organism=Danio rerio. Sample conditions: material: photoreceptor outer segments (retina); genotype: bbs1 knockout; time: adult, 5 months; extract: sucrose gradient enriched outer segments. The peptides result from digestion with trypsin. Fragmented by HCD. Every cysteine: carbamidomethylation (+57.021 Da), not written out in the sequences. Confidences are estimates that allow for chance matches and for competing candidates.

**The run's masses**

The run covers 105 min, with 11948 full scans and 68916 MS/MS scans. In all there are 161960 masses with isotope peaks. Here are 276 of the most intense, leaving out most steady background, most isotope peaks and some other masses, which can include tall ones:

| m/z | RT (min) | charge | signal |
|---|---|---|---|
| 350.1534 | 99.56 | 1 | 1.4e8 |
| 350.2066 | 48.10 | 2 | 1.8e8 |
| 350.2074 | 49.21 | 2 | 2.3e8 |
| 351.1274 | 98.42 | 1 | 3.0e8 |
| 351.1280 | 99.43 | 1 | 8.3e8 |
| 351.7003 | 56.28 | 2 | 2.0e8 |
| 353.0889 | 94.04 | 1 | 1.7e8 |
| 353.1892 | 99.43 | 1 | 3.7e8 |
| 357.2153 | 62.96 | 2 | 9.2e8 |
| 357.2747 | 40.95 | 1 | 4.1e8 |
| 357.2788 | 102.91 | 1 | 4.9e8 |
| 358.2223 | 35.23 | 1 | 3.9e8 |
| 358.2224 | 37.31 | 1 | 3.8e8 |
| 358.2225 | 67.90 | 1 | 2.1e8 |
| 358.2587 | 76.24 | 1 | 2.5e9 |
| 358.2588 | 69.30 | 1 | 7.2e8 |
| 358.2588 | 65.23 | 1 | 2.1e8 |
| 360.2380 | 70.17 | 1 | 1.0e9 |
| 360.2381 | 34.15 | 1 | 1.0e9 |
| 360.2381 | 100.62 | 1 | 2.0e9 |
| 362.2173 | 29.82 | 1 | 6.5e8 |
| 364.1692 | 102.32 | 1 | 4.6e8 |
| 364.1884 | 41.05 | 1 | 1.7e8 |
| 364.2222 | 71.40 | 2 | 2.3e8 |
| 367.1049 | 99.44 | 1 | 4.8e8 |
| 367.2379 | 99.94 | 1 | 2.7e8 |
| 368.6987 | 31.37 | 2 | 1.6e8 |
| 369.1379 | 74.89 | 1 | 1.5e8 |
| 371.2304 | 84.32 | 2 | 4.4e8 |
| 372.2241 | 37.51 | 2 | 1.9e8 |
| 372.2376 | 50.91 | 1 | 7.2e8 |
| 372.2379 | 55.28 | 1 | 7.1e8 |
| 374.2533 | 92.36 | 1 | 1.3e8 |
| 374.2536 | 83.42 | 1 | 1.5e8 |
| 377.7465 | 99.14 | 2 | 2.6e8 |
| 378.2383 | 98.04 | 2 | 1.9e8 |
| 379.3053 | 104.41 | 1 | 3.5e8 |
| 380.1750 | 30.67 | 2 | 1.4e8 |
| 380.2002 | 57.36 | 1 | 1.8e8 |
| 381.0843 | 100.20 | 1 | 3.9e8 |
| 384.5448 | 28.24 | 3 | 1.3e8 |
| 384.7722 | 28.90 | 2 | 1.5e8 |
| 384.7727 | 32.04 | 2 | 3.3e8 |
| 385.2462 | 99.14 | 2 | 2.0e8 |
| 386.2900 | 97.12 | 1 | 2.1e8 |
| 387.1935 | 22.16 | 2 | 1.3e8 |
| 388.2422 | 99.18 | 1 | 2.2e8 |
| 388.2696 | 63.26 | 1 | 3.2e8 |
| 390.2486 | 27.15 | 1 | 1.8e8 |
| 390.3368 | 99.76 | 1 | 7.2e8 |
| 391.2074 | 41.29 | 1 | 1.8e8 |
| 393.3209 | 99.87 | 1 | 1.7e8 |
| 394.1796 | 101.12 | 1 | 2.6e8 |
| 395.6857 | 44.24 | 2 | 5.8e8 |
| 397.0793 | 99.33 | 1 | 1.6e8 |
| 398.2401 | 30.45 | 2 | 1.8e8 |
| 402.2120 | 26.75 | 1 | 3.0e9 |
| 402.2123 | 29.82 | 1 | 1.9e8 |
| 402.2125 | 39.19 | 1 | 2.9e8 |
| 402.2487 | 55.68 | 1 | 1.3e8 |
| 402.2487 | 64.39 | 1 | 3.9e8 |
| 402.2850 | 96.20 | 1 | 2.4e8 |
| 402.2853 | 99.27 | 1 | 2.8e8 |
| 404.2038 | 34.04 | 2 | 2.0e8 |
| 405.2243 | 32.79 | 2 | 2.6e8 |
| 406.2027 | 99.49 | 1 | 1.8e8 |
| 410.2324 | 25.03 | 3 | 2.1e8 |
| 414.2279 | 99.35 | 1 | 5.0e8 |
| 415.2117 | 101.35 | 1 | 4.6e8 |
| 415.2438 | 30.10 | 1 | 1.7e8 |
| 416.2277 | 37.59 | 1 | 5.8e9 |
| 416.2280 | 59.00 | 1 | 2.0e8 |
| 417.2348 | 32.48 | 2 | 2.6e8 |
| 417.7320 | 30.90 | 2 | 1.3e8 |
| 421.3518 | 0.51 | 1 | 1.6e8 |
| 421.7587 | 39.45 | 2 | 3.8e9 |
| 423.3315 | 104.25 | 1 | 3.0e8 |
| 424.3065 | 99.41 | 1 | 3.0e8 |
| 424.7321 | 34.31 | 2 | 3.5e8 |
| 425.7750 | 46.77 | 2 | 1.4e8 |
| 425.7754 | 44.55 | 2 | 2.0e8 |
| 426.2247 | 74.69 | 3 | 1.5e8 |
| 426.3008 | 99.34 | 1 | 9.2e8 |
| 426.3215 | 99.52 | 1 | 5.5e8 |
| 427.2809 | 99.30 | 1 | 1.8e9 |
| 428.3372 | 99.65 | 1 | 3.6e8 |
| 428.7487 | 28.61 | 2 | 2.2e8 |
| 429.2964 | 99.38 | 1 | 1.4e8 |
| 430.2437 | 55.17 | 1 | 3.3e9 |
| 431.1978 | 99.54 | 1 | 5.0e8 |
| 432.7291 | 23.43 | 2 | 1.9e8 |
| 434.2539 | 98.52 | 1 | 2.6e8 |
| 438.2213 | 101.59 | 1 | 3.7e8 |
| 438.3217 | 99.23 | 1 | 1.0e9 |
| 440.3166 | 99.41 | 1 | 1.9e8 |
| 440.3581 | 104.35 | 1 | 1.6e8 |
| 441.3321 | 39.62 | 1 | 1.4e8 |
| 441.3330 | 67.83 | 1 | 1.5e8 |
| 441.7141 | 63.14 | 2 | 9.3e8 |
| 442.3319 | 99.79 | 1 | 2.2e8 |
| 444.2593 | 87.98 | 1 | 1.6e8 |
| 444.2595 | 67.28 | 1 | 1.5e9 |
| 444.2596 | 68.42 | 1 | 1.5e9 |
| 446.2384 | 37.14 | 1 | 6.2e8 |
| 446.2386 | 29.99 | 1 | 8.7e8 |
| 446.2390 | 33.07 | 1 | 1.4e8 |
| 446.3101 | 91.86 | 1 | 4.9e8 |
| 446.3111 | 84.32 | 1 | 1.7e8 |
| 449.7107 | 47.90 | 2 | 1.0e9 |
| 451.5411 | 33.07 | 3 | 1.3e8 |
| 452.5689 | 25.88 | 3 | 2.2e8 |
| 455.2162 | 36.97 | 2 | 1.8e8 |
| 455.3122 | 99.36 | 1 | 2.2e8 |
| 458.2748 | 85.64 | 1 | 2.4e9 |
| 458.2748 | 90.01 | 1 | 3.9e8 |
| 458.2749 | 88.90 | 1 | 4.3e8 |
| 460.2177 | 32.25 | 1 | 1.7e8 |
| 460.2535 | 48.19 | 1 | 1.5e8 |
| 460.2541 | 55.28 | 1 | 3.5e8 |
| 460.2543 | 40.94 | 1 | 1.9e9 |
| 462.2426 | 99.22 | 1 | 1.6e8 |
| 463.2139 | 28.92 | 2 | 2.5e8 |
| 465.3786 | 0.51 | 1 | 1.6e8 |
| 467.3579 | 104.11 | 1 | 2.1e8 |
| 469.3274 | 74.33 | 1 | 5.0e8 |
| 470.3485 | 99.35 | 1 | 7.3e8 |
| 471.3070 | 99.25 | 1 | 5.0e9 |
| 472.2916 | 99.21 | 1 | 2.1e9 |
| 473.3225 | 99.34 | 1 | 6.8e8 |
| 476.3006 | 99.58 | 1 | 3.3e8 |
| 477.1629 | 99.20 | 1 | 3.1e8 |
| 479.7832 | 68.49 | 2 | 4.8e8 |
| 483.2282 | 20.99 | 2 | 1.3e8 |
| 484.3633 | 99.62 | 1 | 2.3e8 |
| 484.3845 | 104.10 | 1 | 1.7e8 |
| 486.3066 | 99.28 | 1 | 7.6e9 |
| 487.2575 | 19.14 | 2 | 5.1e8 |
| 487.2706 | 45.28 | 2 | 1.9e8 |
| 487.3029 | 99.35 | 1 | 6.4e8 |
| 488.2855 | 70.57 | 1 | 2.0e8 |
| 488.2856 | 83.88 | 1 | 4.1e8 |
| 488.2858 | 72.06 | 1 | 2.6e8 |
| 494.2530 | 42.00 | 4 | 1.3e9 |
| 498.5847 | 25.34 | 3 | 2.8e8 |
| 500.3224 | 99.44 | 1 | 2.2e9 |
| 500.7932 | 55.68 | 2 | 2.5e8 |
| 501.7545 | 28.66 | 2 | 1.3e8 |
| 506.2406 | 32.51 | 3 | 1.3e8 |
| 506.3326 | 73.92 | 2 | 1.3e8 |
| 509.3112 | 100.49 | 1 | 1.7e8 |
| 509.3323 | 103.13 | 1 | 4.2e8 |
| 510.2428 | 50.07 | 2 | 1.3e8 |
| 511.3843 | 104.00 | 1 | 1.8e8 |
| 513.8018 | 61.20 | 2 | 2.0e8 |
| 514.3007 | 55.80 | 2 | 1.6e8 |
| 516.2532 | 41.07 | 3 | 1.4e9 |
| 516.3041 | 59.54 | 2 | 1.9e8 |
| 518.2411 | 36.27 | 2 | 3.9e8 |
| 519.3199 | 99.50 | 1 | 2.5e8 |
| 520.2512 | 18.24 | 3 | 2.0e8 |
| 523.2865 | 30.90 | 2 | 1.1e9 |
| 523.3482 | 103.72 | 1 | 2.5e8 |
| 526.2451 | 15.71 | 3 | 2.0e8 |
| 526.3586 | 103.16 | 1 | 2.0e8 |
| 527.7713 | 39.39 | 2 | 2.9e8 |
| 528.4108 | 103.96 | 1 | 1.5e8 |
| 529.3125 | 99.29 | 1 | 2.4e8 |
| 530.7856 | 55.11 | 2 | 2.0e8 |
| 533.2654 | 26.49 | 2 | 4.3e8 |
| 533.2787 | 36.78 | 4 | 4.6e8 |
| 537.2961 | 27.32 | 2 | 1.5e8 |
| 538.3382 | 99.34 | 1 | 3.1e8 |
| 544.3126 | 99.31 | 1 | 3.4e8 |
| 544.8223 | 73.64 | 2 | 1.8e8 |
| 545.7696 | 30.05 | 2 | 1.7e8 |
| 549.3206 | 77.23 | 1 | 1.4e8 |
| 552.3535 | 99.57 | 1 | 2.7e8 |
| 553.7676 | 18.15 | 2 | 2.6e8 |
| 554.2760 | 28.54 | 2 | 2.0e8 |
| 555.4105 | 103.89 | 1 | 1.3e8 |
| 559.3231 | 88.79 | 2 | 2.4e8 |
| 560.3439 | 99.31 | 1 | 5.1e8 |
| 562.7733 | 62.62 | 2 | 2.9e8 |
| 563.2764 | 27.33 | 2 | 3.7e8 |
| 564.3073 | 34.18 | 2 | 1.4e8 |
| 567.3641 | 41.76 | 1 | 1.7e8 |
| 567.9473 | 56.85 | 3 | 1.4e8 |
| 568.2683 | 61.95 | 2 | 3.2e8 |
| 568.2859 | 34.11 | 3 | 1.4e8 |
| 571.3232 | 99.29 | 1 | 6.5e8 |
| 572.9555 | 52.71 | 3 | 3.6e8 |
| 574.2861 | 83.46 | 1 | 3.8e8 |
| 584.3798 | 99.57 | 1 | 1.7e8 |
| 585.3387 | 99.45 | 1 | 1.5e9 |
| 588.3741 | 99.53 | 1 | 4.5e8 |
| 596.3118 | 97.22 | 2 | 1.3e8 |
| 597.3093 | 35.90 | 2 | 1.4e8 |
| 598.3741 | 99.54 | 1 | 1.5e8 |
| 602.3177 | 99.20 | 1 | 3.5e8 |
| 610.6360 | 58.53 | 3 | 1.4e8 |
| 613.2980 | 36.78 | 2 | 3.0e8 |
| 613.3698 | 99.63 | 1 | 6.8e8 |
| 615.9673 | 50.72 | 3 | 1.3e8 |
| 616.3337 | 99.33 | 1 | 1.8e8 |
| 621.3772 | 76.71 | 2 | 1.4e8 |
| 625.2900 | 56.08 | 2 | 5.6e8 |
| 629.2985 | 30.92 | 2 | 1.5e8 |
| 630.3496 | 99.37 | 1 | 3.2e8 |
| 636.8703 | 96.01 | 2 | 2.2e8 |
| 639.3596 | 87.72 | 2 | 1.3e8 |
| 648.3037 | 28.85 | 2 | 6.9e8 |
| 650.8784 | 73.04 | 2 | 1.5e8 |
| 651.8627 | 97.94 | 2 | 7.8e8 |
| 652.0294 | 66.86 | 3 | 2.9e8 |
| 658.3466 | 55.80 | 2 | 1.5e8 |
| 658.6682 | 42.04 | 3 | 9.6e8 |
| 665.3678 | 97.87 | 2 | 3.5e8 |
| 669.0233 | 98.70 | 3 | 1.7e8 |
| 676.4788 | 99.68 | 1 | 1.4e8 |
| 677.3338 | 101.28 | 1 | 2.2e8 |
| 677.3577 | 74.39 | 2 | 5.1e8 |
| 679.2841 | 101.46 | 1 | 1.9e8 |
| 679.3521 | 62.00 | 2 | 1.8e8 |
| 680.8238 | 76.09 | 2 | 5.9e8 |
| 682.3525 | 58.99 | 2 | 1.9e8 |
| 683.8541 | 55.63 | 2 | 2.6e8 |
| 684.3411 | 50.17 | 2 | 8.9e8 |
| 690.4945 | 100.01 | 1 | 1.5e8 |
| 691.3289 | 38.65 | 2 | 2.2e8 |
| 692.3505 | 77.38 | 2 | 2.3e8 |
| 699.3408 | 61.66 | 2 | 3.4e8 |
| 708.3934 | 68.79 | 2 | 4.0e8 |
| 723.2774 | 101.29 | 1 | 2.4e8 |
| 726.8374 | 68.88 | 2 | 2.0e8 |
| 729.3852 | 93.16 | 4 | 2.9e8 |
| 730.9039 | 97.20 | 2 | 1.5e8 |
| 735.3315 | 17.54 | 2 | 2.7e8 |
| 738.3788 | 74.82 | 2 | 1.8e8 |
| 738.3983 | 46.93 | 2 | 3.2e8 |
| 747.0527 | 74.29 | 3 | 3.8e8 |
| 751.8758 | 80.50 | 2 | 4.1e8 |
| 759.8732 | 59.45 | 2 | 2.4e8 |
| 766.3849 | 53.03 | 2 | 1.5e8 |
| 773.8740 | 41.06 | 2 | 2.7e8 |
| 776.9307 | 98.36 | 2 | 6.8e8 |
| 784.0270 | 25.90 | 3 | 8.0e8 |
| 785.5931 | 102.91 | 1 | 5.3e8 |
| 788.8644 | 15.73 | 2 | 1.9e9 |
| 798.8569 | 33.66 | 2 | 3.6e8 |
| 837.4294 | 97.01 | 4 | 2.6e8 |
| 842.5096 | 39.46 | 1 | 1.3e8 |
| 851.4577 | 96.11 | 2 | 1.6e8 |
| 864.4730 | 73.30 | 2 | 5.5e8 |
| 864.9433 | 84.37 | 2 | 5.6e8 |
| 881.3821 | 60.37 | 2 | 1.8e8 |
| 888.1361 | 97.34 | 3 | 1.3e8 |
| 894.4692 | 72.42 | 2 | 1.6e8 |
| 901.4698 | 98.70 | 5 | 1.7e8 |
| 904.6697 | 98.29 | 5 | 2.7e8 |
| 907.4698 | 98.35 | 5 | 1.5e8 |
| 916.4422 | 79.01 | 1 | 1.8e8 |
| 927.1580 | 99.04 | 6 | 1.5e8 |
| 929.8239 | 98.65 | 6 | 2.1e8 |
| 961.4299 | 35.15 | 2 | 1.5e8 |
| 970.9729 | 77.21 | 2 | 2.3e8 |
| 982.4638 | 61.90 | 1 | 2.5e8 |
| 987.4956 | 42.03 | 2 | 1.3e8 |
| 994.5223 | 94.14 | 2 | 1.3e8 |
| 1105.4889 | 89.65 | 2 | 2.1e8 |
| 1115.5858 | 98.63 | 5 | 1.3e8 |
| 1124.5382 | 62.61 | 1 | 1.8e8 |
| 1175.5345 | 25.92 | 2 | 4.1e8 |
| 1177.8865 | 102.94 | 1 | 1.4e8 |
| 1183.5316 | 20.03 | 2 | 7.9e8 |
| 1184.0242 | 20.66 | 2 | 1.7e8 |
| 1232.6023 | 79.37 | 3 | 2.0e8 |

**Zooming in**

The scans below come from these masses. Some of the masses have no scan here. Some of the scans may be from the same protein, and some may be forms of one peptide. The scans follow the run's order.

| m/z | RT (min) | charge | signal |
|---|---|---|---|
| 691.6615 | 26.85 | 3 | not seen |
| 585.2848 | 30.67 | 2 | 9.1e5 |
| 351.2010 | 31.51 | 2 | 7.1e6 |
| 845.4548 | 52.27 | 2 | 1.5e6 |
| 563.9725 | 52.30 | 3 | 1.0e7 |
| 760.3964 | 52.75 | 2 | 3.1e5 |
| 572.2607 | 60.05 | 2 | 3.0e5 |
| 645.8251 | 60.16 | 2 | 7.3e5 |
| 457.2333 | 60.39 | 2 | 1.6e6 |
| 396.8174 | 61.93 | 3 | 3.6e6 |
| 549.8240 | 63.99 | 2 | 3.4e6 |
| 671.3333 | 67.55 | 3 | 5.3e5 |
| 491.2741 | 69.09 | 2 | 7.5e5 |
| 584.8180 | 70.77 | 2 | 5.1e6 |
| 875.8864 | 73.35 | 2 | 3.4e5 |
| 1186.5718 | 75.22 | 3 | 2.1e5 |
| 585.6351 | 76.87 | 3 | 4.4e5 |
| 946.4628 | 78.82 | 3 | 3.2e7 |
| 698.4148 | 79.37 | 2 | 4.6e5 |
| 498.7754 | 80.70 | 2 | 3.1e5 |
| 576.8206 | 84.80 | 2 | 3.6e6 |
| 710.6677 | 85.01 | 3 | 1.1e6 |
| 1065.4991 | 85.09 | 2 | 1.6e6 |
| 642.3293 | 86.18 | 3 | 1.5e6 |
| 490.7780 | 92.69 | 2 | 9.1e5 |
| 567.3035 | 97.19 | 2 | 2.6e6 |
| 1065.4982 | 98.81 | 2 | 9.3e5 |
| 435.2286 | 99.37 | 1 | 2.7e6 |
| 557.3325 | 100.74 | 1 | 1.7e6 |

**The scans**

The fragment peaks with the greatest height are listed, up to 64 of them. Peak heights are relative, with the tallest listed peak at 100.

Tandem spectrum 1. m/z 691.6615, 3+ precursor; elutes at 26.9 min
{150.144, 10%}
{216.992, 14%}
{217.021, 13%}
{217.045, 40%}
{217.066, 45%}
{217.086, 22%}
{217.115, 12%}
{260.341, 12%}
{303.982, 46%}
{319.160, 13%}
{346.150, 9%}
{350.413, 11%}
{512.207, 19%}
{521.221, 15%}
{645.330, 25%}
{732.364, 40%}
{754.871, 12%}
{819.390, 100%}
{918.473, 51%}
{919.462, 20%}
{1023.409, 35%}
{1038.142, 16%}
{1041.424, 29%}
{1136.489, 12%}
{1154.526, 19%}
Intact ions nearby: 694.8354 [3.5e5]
Proposed peptides: {"EQSHTNADGTIVSSGTNTPR selected as M+1": "90%"}
Annotation:
- b10-H2O^2, 512.207
- b10^2, 521.221
- y6, 645.330
- y7, 732.364
- y8, 819.390
- y9, 918.473
- b10-H2O, 1023.409
- b10, 1041.424
- b11-H2O, 1136.489
- b11, 1154.526

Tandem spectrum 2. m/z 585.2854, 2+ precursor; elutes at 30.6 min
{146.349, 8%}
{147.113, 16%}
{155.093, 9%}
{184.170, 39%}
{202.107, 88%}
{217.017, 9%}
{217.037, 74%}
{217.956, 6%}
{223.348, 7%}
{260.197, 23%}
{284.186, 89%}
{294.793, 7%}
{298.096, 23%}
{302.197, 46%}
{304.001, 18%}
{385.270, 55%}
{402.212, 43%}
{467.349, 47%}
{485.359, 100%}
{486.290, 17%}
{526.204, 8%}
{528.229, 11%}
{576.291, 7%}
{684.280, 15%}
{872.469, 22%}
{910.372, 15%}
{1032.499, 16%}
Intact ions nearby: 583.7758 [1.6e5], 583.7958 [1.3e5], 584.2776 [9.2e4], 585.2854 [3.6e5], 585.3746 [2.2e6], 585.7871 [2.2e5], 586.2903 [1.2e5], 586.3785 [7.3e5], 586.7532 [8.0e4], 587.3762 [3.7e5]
Proposed peptides: {"HCLDGTPELK": "99%"}
Annotation:
- y1, 147.113
- y2, 260.197
- b2, 298.096
- y4, 486.290
- b4, 526.204
- b6, 684.280
- y8, 872.469
- b8, 910.372
- y9, 1032.499

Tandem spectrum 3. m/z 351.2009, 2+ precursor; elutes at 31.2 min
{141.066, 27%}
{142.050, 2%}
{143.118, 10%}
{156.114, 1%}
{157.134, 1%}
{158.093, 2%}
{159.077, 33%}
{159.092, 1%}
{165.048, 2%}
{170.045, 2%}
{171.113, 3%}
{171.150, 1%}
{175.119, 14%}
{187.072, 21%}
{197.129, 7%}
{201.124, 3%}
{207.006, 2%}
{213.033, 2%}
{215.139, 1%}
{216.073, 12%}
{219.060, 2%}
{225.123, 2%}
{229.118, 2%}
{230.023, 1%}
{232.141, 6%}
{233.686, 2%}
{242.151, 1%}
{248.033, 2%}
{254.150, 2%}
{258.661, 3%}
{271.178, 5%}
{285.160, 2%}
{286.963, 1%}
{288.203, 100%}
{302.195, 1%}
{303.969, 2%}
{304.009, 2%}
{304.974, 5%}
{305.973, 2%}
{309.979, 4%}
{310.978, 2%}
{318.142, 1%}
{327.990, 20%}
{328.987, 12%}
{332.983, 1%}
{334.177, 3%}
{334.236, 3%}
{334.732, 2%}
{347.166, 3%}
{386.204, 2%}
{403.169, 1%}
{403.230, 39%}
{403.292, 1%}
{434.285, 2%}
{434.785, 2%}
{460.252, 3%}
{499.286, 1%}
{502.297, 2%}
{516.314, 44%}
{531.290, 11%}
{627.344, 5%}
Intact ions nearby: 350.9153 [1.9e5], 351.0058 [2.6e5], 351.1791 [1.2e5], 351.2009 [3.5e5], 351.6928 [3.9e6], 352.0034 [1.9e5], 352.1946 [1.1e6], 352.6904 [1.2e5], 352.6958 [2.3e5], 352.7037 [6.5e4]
Proposed peptides: {"GLALDGR": "50%"}
Annotation:
- a2, 143.118
- y1-NH3, 158.093
- b2, 171.113
- y1, 175.119
- y2, 232.141
- b3, 242.151
- y3, 347.166
- y4, 460.252
- y5, 531.290
- y6-NH3, 627.344

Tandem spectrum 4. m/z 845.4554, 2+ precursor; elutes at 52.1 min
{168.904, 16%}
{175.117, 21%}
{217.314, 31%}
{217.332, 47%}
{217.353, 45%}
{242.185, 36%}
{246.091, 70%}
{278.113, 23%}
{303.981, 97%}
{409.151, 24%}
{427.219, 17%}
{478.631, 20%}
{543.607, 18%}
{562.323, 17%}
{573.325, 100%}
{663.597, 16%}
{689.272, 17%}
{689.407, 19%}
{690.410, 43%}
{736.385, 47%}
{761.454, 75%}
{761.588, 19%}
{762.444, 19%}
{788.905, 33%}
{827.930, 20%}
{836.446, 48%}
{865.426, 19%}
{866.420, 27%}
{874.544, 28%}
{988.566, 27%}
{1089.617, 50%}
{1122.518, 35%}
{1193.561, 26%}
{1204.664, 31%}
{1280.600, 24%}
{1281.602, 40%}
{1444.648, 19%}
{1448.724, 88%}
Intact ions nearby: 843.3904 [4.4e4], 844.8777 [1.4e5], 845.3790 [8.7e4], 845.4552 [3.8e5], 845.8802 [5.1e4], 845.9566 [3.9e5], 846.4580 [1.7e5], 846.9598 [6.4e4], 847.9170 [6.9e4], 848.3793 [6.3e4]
Proposed peptides: {"LKDEDTNLASTTIIR": "99%"}
Annotation:
- y1, 175.117
- b2, 242.185
- y6, 690.410
- y7, 761.454
- y14^2, 788.905
- prec-H2O^2, 836.446
- y8, 874.544
- y9, 988.566
- y10, 1089.617
- y11, 1204.664
- y13, 1448.724
Likely interfering peptide: MNYSAEQEYPDLTK, charge 2, m/z 844.88; its peaks: b2 246.091, b3 409.151, y5 573.325, y6 736.385, y7 865.426, y9 1122.518, y10 1193.561, y11 1280.600

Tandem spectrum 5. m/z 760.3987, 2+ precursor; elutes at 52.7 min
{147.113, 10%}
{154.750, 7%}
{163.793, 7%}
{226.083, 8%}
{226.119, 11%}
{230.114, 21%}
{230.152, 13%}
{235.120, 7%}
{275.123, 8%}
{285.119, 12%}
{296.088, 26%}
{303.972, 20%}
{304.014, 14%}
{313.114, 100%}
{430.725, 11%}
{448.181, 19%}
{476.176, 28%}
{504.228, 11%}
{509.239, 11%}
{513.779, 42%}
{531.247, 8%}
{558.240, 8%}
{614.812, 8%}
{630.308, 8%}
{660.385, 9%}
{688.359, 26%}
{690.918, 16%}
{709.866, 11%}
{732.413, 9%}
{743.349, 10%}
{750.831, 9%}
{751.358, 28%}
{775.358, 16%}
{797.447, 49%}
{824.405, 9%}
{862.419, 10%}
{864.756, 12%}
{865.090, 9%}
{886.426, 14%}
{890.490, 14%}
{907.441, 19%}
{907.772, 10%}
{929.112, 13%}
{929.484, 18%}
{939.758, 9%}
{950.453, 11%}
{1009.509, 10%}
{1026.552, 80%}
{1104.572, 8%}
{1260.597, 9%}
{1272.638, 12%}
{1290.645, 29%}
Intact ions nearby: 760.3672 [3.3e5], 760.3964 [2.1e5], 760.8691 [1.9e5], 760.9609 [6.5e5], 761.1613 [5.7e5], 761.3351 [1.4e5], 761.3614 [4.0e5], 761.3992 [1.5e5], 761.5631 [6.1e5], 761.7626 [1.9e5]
Proposed peptides: {"TKGEDVSALETELK": "90%"}
Annotation:
- y1, 147.113
- b2, 230.152
- b5, 531.247
- b6, 630.308
- y13^2, 709.866
- y6, 732.413
- y8, 890.490
- y10, 1104.572
- b12, 1260.597
- y12-H2O, 1272.638
- y12, 1290.645

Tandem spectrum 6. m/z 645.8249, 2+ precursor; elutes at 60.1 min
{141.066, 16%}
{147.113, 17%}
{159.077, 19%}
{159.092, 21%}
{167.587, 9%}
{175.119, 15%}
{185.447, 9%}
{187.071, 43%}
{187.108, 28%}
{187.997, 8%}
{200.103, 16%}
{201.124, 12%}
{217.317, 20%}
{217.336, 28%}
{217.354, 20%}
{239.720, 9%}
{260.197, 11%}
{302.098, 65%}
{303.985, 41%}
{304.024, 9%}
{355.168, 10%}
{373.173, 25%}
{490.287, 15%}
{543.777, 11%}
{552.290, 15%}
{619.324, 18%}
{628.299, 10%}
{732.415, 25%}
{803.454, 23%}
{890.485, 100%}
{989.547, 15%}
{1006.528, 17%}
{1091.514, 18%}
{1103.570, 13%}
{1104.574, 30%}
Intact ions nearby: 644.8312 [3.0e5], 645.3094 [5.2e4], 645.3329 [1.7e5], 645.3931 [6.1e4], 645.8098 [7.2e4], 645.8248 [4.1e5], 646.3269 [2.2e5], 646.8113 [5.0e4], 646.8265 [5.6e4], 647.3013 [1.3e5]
Against scan 5, this peptide measures about 229.15 Da lighter. Recurring here: scan 5's y1, y6, y8 and y10. Shifted by that mass: scan 5's b5 to 302.098 (b3 here).
Proposed peptides: {"GEDVSALETELK": "99%"}
Annotation:
- y1, 147.113
- a2, 159.077
- b2, 187.071
- int(VS), 187.108
- y2, 260.197
- b3, 302.098
- int(DVSA), 373.173
- y4, 490.287
- y5, 619.324
- y6, 732.415
- y7, 803.454
- y8, 890.485
- y9, 989.547
- y10, 1104.574

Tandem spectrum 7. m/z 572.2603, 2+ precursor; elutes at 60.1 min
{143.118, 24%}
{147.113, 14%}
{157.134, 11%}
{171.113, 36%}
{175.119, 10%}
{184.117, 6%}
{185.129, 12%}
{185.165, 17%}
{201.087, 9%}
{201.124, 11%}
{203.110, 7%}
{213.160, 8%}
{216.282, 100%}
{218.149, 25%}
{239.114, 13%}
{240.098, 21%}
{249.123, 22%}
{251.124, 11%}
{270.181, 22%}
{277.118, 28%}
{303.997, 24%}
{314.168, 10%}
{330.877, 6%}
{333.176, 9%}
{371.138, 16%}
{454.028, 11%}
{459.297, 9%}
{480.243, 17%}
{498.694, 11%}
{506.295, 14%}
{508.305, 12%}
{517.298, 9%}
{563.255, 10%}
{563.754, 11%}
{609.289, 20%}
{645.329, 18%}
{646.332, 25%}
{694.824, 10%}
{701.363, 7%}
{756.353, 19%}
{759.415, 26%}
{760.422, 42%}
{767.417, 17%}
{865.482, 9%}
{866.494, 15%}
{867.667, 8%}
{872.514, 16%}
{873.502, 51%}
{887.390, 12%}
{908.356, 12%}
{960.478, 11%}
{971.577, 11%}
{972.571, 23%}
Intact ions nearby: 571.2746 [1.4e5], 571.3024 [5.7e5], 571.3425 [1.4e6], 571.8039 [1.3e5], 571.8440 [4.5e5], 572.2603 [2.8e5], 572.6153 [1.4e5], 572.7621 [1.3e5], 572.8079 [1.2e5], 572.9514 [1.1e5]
Proposed peptides: {"QQMFEFDAK": "99%"}
Annotation:
- y1, 147.113
- y2-NH3, 201.124
- y2, 218.149
- b2-H2O, 239.114
- b2-NH3, 240.098
- y3, 333.176
- b3-NH3, 371.138
- y4, 480.243
- prec-H2O^2, 563.255
- prec-H2O^2 isotope, 563.754
- y5, 609.289
- y6, 756.353
- y7, 887.390
- b7-H2O, 908.356

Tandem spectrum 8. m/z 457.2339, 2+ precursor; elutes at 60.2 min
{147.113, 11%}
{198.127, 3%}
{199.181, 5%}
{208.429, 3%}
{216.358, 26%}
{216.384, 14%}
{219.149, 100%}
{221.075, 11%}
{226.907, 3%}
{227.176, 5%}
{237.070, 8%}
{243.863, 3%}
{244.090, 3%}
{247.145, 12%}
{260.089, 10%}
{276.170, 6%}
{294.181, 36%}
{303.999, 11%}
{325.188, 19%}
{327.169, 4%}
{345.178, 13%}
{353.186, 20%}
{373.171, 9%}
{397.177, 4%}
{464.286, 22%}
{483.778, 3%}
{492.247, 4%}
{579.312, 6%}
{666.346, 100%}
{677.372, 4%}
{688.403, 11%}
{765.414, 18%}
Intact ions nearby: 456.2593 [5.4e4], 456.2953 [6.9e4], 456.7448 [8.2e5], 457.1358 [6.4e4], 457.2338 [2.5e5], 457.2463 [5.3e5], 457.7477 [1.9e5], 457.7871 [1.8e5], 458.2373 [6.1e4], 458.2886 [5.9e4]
Proposed peptides: unknown

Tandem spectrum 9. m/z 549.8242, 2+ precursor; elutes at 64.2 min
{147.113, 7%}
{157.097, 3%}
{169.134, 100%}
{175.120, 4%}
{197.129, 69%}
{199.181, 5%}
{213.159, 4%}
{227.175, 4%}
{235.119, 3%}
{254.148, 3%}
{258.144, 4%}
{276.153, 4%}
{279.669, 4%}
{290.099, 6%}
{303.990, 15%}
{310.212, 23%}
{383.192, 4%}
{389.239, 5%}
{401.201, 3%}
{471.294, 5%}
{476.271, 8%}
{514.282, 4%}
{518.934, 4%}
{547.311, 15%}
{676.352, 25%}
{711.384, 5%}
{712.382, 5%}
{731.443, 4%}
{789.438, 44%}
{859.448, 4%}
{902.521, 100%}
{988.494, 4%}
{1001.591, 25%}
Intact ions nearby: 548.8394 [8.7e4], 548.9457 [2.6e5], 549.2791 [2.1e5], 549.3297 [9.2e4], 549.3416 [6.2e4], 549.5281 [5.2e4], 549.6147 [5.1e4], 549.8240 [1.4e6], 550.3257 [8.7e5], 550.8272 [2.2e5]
Proposed peptides: {"PVLLEASLEK": "99%"}
Annotation:
- y1, 147.113
- a2, 169.134
- b2, 197.129
- int(LL-CO), 199.181
- int(VL), 213.159
- int(LL), 227.175
- y2-H2O, 258.144
- y2, 276.153
- b3, 310.212
- y3, 389.239
- int(LEAS), 401.201
- y4, 476.271
- y5, 547.311
- y6, 676.352
- y7, 789.438
- y8, 902.521
- y9, 1001.591

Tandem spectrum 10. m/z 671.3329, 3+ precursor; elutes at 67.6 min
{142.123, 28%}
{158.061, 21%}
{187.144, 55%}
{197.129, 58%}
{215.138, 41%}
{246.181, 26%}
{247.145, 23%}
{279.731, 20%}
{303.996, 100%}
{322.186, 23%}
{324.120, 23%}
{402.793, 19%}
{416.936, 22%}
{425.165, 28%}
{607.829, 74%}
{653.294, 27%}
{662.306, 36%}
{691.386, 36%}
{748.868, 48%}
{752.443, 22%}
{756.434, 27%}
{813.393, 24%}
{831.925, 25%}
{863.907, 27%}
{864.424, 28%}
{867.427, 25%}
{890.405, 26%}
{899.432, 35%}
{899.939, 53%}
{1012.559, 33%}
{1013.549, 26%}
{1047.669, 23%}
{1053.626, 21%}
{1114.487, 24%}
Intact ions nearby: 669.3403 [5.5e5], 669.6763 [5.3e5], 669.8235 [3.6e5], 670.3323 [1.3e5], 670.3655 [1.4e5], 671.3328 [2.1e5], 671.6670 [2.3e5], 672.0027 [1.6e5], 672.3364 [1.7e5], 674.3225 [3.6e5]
Proposed peptides: {"LTATEAM[+15.9949]EHPYFYPVVK": "90%"}
Annotation:
- a2, 187.144
- b2-H2O, 197.129
- b2, 215.138
- y2, 246.181
- y12^2, 748.868
- y6, 752.443
- y13^2, 813.393
- y14^2, 863.907
- y15-CH4SO^2, 867.427
- y15^2, 899.432
- y15^2 isotope, 899.939
- y8, 1012.559

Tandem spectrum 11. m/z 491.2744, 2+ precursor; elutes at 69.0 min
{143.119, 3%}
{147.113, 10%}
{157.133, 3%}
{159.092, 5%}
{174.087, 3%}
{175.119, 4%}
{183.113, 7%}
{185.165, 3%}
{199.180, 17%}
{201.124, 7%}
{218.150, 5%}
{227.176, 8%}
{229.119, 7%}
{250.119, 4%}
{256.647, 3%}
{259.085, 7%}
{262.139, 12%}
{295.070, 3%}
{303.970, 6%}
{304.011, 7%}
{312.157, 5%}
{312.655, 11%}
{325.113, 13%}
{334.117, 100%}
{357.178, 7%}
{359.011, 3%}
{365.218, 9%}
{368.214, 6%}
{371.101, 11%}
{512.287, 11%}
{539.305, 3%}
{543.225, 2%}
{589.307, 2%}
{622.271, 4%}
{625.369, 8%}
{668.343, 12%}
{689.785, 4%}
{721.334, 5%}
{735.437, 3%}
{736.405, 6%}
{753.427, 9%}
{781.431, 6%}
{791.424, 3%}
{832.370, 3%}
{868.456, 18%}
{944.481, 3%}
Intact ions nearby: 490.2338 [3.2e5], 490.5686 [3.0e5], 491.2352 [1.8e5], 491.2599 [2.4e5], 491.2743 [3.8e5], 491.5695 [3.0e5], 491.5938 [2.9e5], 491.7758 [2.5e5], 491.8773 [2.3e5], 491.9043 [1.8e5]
Proposed peptides: {"LDQIFFAK": "99%"}
Annotation:
- y1, 147.113
- a2, 201.124
- y2, 218.150
- b2, 229.119
- y4^2, 256.647
- b3, 357.178
- y3, 365.218
- y4, 512.287
- y5, 625.369
- y6-NH3, 736.405
- y6, 753.427
- y7, 868.456

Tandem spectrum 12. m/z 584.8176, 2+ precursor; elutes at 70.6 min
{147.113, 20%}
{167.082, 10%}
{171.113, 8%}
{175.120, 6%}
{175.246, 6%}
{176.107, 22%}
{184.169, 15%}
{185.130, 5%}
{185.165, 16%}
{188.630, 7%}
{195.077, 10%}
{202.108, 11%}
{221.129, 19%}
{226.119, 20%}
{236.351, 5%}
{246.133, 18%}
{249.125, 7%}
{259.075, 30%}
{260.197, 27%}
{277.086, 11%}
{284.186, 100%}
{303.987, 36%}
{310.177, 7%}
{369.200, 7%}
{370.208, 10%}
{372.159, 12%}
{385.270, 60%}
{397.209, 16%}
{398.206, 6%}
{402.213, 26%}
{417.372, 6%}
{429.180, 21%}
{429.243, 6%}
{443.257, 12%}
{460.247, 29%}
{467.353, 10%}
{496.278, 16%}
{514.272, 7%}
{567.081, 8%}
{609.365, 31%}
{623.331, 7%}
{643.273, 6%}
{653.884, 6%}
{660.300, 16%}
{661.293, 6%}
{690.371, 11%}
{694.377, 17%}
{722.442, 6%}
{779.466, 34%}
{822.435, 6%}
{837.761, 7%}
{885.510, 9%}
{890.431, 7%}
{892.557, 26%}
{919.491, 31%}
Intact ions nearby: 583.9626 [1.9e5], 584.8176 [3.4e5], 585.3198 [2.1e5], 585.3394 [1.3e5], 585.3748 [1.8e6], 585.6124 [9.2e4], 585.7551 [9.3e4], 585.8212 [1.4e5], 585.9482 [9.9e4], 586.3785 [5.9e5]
Proposed peptides: {"EM[+15.9949]LGILVSYK": "99%"}
Annotation:
- y1, 147.113
- b2-H2O, 259.075
- b2, 277.086
- y2, 310.177
- b3-H2O, 372.159
- y3, 397.209
- b4-H2O, 429.180
- y4, 496.278
- y5, 609.365
- y6, 722.442
- y7, 779.466
- y8, 892.557

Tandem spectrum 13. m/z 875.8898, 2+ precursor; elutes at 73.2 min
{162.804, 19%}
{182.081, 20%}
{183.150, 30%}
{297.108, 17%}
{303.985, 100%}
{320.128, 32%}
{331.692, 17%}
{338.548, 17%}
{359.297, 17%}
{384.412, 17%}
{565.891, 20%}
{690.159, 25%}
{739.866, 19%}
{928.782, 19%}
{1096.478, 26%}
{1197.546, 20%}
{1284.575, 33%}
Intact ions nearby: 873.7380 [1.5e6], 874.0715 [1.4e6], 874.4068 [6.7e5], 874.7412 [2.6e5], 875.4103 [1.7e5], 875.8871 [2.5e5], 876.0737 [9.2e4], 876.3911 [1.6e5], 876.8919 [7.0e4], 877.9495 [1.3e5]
Proposed peptides: {"ATM[+15.9949]FSTETYM[+15.9949]VFYK": "60%"}
Annotation:
- b3, 320.128
- y9, 1197.546
- y10, 1284.575

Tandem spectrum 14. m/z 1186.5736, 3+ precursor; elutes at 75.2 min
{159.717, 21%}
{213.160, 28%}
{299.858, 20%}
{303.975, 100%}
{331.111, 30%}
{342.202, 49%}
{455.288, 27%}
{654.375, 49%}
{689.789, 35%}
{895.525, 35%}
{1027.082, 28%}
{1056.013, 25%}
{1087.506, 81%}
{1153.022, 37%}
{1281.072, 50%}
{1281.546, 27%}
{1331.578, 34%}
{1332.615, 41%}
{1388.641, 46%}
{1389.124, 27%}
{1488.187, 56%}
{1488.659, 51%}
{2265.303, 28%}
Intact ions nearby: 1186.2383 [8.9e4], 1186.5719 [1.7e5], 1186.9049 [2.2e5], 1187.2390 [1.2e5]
Proposed peptides: {"IVELQAQLTEEEPM[+15.9949]DTDQSGNHLSSIQSEIAK selected as M+1": "60%"}
Annotation:
- b2, 213.160
- b3, 342.202
- b4, 455.288
- b8, 895.525
- y20^2, 1087.506
- y23^2, 1281.072
- b24-H2O^2, 1332.615

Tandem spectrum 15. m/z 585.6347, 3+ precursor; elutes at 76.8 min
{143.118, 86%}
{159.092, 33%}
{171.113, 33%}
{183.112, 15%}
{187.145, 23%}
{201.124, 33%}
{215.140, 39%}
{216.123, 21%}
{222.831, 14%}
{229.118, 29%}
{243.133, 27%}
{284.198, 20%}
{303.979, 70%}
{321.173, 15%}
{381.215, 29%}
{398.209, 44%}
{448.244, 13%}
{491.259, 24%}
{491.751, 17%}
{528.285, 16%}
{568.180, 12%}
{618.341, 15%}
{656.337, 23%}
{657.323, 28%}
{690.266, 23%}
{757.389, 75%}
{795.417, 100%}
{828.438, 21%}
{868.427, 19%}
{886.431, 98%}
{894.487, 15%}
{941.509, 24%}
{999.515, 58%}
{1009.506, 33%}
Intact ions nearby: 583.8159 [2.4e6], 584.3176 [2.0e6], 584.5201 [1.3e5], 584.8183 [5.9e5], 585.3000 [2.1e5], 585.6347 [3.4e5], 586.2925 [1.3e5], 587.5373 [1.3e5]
Proposed peptides: {"VTVDQTTDVVLYSADK selected as M+1": "70%"}
Annotation:
- b2-H2O, 183.112
- b2, 201.124
- y7^2, 398.209
- y7, 795.417
- y8, 894.487
- y9, 1009.506

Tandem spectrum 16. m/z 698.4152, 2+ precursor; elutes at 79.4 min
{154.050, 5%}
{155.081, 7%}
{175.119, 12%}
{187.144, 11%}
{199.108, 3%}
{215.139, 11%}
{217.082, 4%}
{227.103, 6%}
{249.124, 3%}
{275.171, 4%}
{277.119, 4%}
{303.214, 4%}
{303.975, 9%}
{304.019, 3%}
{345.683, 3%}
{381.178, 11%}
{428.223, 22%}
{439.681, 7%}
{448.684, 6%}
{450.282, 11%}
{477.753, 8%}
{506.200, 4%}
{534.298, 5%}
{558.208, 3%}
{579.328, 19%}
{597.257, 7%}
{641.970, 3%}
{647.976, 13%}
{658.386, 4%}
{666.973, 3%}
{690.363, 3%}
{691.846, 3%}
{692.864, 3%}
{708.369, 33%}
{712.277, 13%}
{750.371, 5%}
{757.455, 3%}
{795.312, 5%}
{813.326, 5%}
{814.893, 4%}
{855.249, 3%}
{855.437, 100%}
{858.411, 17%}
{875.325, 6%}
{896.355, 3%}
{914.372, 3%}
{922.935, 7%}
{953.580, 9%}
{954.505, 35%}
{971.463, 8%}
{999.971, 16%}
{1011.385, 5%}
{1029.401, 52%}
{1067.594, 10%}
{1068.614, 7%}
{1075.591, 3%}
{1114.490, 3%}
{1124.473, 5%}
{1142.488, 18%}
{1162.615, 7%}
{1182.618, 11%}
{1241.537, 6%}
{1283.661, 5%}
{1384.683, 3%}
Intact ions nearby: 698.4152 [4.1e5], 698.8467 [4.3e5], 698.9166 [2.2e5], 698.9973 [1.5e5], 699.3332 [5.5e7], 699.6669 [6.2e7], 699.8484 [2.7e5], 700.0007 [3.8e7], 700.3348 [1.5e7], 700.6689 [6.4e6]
Proposed peptides: {"TLIDPVVAAGALQK": "90%"}
Annotation:
- a2, 187.144
- b2, 215.139
- y2, 275.171
- y7, 658.386
- y8, 757.455
- y10, 953.580
- y11, 1068.614

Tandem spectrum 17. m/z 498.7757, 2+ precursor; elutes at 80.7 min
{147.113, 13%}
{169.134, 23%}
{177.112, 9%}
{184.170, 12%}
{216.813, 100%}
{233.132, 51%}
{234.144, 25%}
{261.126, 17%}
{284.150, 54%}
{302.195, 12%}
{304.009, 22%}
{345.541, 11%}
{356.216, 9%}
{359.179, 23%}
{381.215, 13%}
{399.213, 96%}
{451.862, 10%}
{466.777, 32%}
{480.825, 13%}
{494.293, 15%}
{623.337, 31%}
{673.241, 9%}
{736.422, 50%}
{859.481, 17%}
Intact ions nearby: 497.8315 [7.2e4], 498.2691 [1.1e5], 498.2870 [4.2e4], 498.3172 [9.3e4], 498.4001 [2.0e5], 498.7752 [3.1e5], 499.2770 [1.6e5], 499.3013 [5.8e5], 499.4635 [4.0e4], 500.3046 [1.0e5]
Proposed peptides: {"M[+15.9949]LLELFSK": "99%"}
Annotation:
- y1, 147.113
- a2, 233.132
- y2, 234.144
- b2, 261.126
- int(LLE), 356.216
- y3, 381.215
- prec-CH4SO^2, 466.777
- y4, 494.293
- y5, 623.337
- y6, 736.422

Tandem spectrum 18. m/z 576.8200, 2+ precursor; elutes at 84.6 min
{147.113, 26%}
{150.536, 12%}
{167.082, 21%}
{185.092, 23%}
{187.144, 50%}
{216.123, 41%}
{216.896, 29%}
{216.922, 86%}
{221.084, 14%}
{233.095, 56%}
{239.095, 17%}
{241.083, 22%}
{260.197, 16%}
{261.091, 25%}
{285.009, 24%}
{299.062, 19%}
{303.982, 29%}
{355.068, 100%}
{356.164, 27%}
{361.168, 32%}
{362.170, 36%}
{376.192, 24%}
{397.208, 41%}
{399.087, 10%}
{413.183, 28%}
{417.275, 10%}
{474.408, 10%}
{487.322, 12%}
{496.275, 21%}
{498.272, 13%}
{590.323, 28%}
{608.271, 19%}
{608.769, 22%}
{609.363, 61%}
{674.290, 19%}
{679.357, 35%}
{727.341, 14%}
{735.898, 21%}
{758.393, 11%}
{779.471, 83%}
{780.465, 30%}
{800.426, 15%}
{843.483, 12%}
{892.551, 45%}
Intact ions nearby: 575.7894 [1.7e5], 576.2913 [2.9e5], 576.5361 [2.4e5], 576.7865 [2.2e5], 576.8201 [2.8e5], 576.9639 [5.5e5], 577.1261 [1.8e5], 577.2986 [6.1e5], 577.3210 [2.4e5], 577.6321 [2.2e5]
Against scan 12, the neutral mass is about 16.00 Da lighter. Shared peaks include scan 12's y1, y3, y4, y5, y7 and y8. Shifted by that mass: scan 12's b2 to 261.091.
Proposed peptides: {"EMLGILVSYK": "99%"}
Annotation:
- y1, 147.113
- a2, 233.095
- b2, 261.091
- b3-H2O, 356.164
- y3, 397.208
- b4-H2O, 413.183
- y4, 496.275
- y5, 609.363
- y7, 779.471
- y8, 892.551

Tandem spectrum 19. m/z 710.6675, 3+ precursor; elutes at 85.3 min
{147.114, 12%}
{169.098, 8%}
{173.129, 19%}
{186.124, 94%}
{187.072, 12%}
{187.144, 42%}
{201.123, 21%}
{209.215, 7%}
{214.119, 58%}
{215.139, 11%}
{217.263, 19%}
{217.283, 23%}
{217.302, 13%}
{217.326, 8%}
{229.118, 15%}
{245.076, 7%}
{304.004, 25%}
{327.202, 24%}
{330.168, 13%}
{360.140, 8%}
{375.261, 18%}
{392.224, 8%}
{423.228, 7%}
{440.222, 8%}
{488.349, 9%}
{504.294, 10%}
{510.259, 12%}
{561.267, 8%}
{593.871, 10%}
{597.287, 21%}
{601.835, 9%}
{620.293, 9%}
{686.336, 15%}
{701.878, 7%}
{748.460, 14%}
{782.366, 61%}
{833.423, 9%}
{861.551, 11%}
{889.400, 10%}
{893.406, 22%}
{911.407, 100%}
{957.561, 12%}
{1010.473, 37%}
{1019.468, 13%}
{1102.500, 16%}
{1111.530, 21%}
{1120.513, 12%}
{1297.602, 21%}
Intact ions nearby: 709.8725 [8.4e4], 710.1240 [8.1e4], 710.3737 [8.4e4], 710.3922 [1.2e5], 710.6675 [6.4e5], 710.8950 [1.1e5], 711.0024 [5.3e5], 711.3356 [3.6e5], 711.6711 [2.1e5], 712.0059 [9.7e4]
Proposed peptides: {"NVLTEEFGETVEANSSFEK": "99%"}
Annotation:
- y1, 147.114
- int(TV-CO), 173.129
- a2, 186.124
- int(GE), 187.072
- int(LT-CO), 187.144
- int(TV), 201.123
- b2, 214.119
- int(LT), 215.139
- int(VE), 229.118
- b3, 327.202
- int(ETV), 330.168
- int(TEE), 360.140
- y3, 423.228
- y4, 510.259
- y5, 597.287
- b6, 686.336
- y7, 782.366
- y8-H2O, 893.406
- y8, 911.407
- y9, 1010.473
- b9, 1019.468
- b10-H2O, 1102.500
- y10, 1111.530
- b10, 1120.513
- y12, 1297.602

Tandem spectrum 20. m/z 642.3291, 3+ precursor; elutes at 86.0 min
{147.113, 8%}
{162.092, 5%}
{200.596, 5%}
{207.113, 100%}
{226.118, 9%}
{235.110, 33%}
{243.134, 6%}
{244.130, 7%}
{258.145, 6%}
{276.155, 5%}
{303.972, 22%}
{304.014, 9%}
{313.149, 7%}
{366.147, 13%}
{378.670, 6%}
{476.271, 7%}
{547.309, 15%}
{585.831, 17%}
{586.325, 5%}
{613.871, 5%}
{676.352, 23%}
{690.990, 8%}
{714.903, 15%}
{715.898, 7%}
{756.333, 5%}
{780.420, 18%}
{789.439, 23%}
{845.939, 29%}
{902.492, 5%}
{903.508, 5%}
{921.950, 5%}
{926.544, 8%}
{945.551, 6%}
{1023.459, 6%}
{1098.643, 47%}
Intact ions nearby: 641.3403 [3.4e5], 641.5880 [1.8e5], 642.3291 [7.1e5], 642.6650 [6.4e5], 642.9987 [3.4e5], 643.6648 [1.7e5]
Against scan 9, the neutral mass is about 826.33 Da heavier. The peaks in common include that scan's y1, y2, y4, y5, y6 and y7. Moved by the same mass: scan 9's b2 to 1023.459 (b9 here).
Proposed peptides: {"SFMMSDKPVLLEASLEK": "99%"}
Annotation:
- y1, 147.113
- a2, 207.113
- b2, 235.110
- int(LE), 243.134
- int(DK), 244.130
- y2-H2O, 258.145
- y2, 276.155
- b3, 366.147
- y4, 476.271
- y5, 547.309
- y11^2, 613.871
- y6, 676.352
- y13^2, 714.903
- y14^2, 780.420
- y7, 789.439
- y15^2, 845.939
- b9, 1023.459
- y10, 1098.643

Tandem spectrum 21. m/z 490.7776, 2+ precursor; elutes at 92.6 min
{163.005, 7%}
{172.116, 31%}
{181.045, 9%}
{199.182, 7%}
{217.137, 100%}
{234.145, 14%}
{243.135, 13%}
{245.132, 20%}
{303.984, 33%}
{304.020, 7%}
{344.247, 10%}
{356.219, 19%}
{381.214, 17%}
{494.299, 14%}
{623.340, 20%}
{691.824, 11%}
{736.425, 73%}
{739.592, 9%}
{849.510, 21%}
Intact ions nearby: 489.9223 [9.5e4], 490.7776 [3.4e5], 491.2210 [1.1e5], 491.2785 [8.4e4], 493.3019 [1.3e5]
Against scan 17, this peptide measures about 16.00 Da lighter. The peaks in common include scan 17's y2, y3, y4, y5 and y6. Shifted by that mass: that scan's b2 to 245.132.
Proposed peptides: {"MLLELFSK": "99%"}
Annotation:
- a2, 217.137
- y2, 234.145
- int(LE), 243.135
- b2, 245.132
- int(LLE), 356.219
- y3, 381.214
- y4, 494.299
- y5, 623.340
- y6, 736.425
- y7, 849.510

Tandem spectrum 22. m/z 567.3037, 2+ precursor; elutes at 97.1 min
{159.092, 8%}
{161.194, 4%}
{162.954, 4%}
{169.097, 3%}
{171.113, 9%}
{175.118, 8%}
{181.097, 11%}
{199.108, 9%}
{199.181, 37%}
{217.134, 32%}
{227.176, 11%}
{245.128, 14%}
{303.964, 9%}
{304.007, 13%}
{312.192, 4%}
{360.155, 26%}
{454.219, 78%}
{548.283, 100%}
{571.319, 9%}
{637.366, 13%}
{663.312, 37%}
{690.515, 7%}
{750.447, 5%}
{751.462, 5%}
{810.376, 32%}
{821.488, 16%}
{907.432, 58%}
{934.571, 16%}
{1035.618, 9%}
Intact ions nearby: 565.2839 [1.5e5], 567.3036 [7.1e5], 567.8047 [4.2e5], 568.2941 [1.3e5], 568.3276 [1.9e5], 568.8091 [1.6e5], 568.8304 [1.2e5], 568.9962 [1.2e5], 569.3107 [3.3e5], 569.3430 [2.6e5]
Proposed peptides: {"LLPFDPFER": "99%"}
Annotation:
- y1, 175.118
- a2, 199.181
- int(PF-CO), 217.134
- b2, 227.176
- int(PF), 245.128
- int(PFD), 360.155
- y7^2, 454.219
- y4, 548.283
- y5, 663.312
- y6, 810.376
- y7, 907.432

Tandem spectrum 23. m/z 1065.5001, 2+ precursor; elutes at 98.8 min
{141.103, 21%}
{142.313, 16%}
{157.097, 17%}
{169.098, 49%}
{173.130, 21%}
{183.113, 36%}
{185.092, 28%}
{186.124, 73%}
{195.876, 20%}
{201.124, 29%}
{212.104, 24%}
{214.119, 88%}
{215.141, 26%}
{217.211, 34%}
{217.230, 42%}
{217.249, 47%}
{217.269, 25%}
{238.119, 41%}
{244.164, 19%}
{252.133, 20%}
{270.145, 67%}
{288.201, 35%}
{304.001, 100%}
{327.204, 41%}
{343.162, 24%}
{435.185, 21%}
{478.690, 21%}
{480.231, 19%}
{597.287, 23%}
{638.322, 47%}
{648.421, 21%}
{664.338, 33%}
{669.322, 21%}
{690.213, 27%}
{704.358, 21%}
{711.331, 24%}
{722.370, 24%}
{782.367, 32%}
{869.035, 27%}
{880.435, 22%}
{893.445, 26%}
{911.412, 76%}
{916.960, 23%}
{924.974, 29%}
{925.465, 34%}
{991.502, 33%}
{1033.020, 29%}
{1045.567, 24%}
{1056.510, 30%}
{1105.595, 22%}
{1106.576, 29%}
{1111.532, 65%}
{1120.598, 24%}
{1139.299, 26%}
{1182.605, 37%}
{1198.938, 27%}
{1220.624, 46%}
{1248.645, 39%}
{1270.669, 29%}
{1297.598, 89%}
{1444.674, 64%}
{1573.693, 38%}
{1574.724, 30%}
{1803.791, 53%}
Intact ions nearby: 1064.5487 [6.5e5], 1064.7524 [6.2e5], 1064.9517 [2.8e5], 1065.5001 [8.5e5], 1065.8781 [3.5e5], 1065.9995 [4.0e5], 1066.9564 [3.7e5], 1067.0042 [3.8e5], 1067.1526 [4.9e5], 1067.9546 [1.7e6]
The same neutral mass as scan 19, at another charge, but 14 min later. Shared peaks include that scan's b2, b3, y5, y7, y8, y10 and y12.
Proposed peptides: {"NVLTEEFGETVEANSSFEK": "99%"}
Annotation:
- a2, 186.124
- b2, 214.119
- b3, 327.204
- int(FGET), 435.185
- y5, 597.287
- y6, 711.331
- y7, 782.367
- y8, 911.412
- y10, 1111.532
- y12, 1297.598
- y13, 1444.674
- y14, 1573.693
- y16, 1803.791

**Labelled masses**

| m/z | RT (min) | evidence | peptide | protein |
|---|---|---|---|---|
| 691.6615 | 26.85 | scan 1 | EQSHTNADGTIVSSGTNTPR selected as M+1 | csnk2a2b |
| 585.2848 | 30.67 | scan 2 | HCLDGTPELK | gsto1 |
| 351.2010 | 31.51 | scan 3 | GLALDGR (uncertain) | arr3a, if the peptide is right |
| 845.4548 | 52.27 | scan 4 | LKDEDTNLASTTIIR | arr3a |
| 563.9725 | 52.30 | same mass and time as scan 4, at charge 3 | LKDEDTNLASTTIIR | arr3a |
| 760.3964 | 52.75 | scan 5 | TKGEDVSALETELK | gsto1 |
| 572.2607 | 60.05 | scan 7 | QQMFEFDAK | uchl5 |
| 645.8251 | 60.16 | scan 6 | GEDVSALETELK | gsto1 |
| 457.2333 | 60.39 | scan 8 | unknown | - |
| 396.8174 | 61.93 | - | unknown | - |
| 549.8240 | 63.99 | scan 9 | PVLLEASLEK | arr3a |
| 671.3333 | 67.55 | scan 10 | LTATEAM[+15.9949]EHPYFYPVVK | csnk2a2b |
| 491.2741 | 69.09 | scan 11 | LDQIFFAK | uchl5 |
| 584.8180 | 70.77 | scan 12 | EM[+15.9949]LGILVSYK | arr3a |
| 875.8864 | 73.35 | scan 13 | ATM[+15.9949]FSTETYM[+15.9949]VFYK (uncertain) | gsto1, if the peptide is right |
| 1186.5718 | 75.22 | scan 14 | IVELQAQLTEEEPM[+15.9949]DTDQSGNHLSSIQSEIAK selected as M+1 (uncertain) | uchl5, if the peptide is right |
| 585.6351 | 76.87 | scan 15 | VTVDQTTDVVLYSADK selected as M+1 (uncertain) | arr3a, if the peptide is right |
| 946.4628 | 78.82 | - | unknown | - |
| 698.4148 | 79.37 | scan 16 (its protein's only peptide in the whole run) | TLIDPVVAAGALQK | neu1 (rests on one peptide) |
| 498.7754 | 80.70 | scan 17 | M[+15.9949]LLELFSK | gsto1 |
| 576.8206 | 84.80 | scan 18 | EMLGILVSYK | arr3a |
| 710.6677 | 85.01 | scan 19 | NVLTEEFGETVEANSSFEK | arr3a |
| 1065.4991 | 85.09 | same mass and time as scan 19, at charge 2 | NVLTEEFGETVEANSSFEK | arr3a |
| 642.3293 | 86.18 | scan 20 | SFMMSDKPVLLEASLEK | arr3a |
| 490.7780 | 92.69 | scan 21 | MLLELFSK | gsto1 |
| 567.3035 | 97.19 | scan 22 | LLPFDPFER | gsto1 |
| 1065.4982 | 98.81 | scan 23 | NVLTEEFGETVEANSSFEK | arr3a |
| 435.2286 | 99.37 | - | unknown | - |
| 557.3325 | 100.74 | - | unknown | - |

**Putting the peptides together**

- Scans 1 and 10: 2 peptides of non-specific serine/threonine protein kinase (csnk2a2b, E7FCZ6). These scans cover residues 314-350 of its 350 residues.
- Scans 2, 5, 6, 17, 21 and 22: 5 peptides of Glutathione S-transferase omega (gsto1, Q6DHK5). These scans cover residues 101-109, 114-121, 134-147 and 191-200 of its 240 residues. Scan 13 may belong here too.
- Scans 4, 9, 12, 18, 19, 20 and 23: 5 peptides of Arrestin 3a, retinal (X-arrestin) isoform X1 (arr3a, A0AC58GJK7). These scans cover residues 257-273, 320-338, 361-375 and 381-390 of its 426 residues. Scans 3 and 15 may belong here too.
- Scans 7 and 11: 2 peptides of Ubiquitin carboxyl-terminal hydrolase (uchl5, Q6NWL6). These scans cover residues 74-81 and 146-154 of its 329 residues. Scan 14 may belong here too.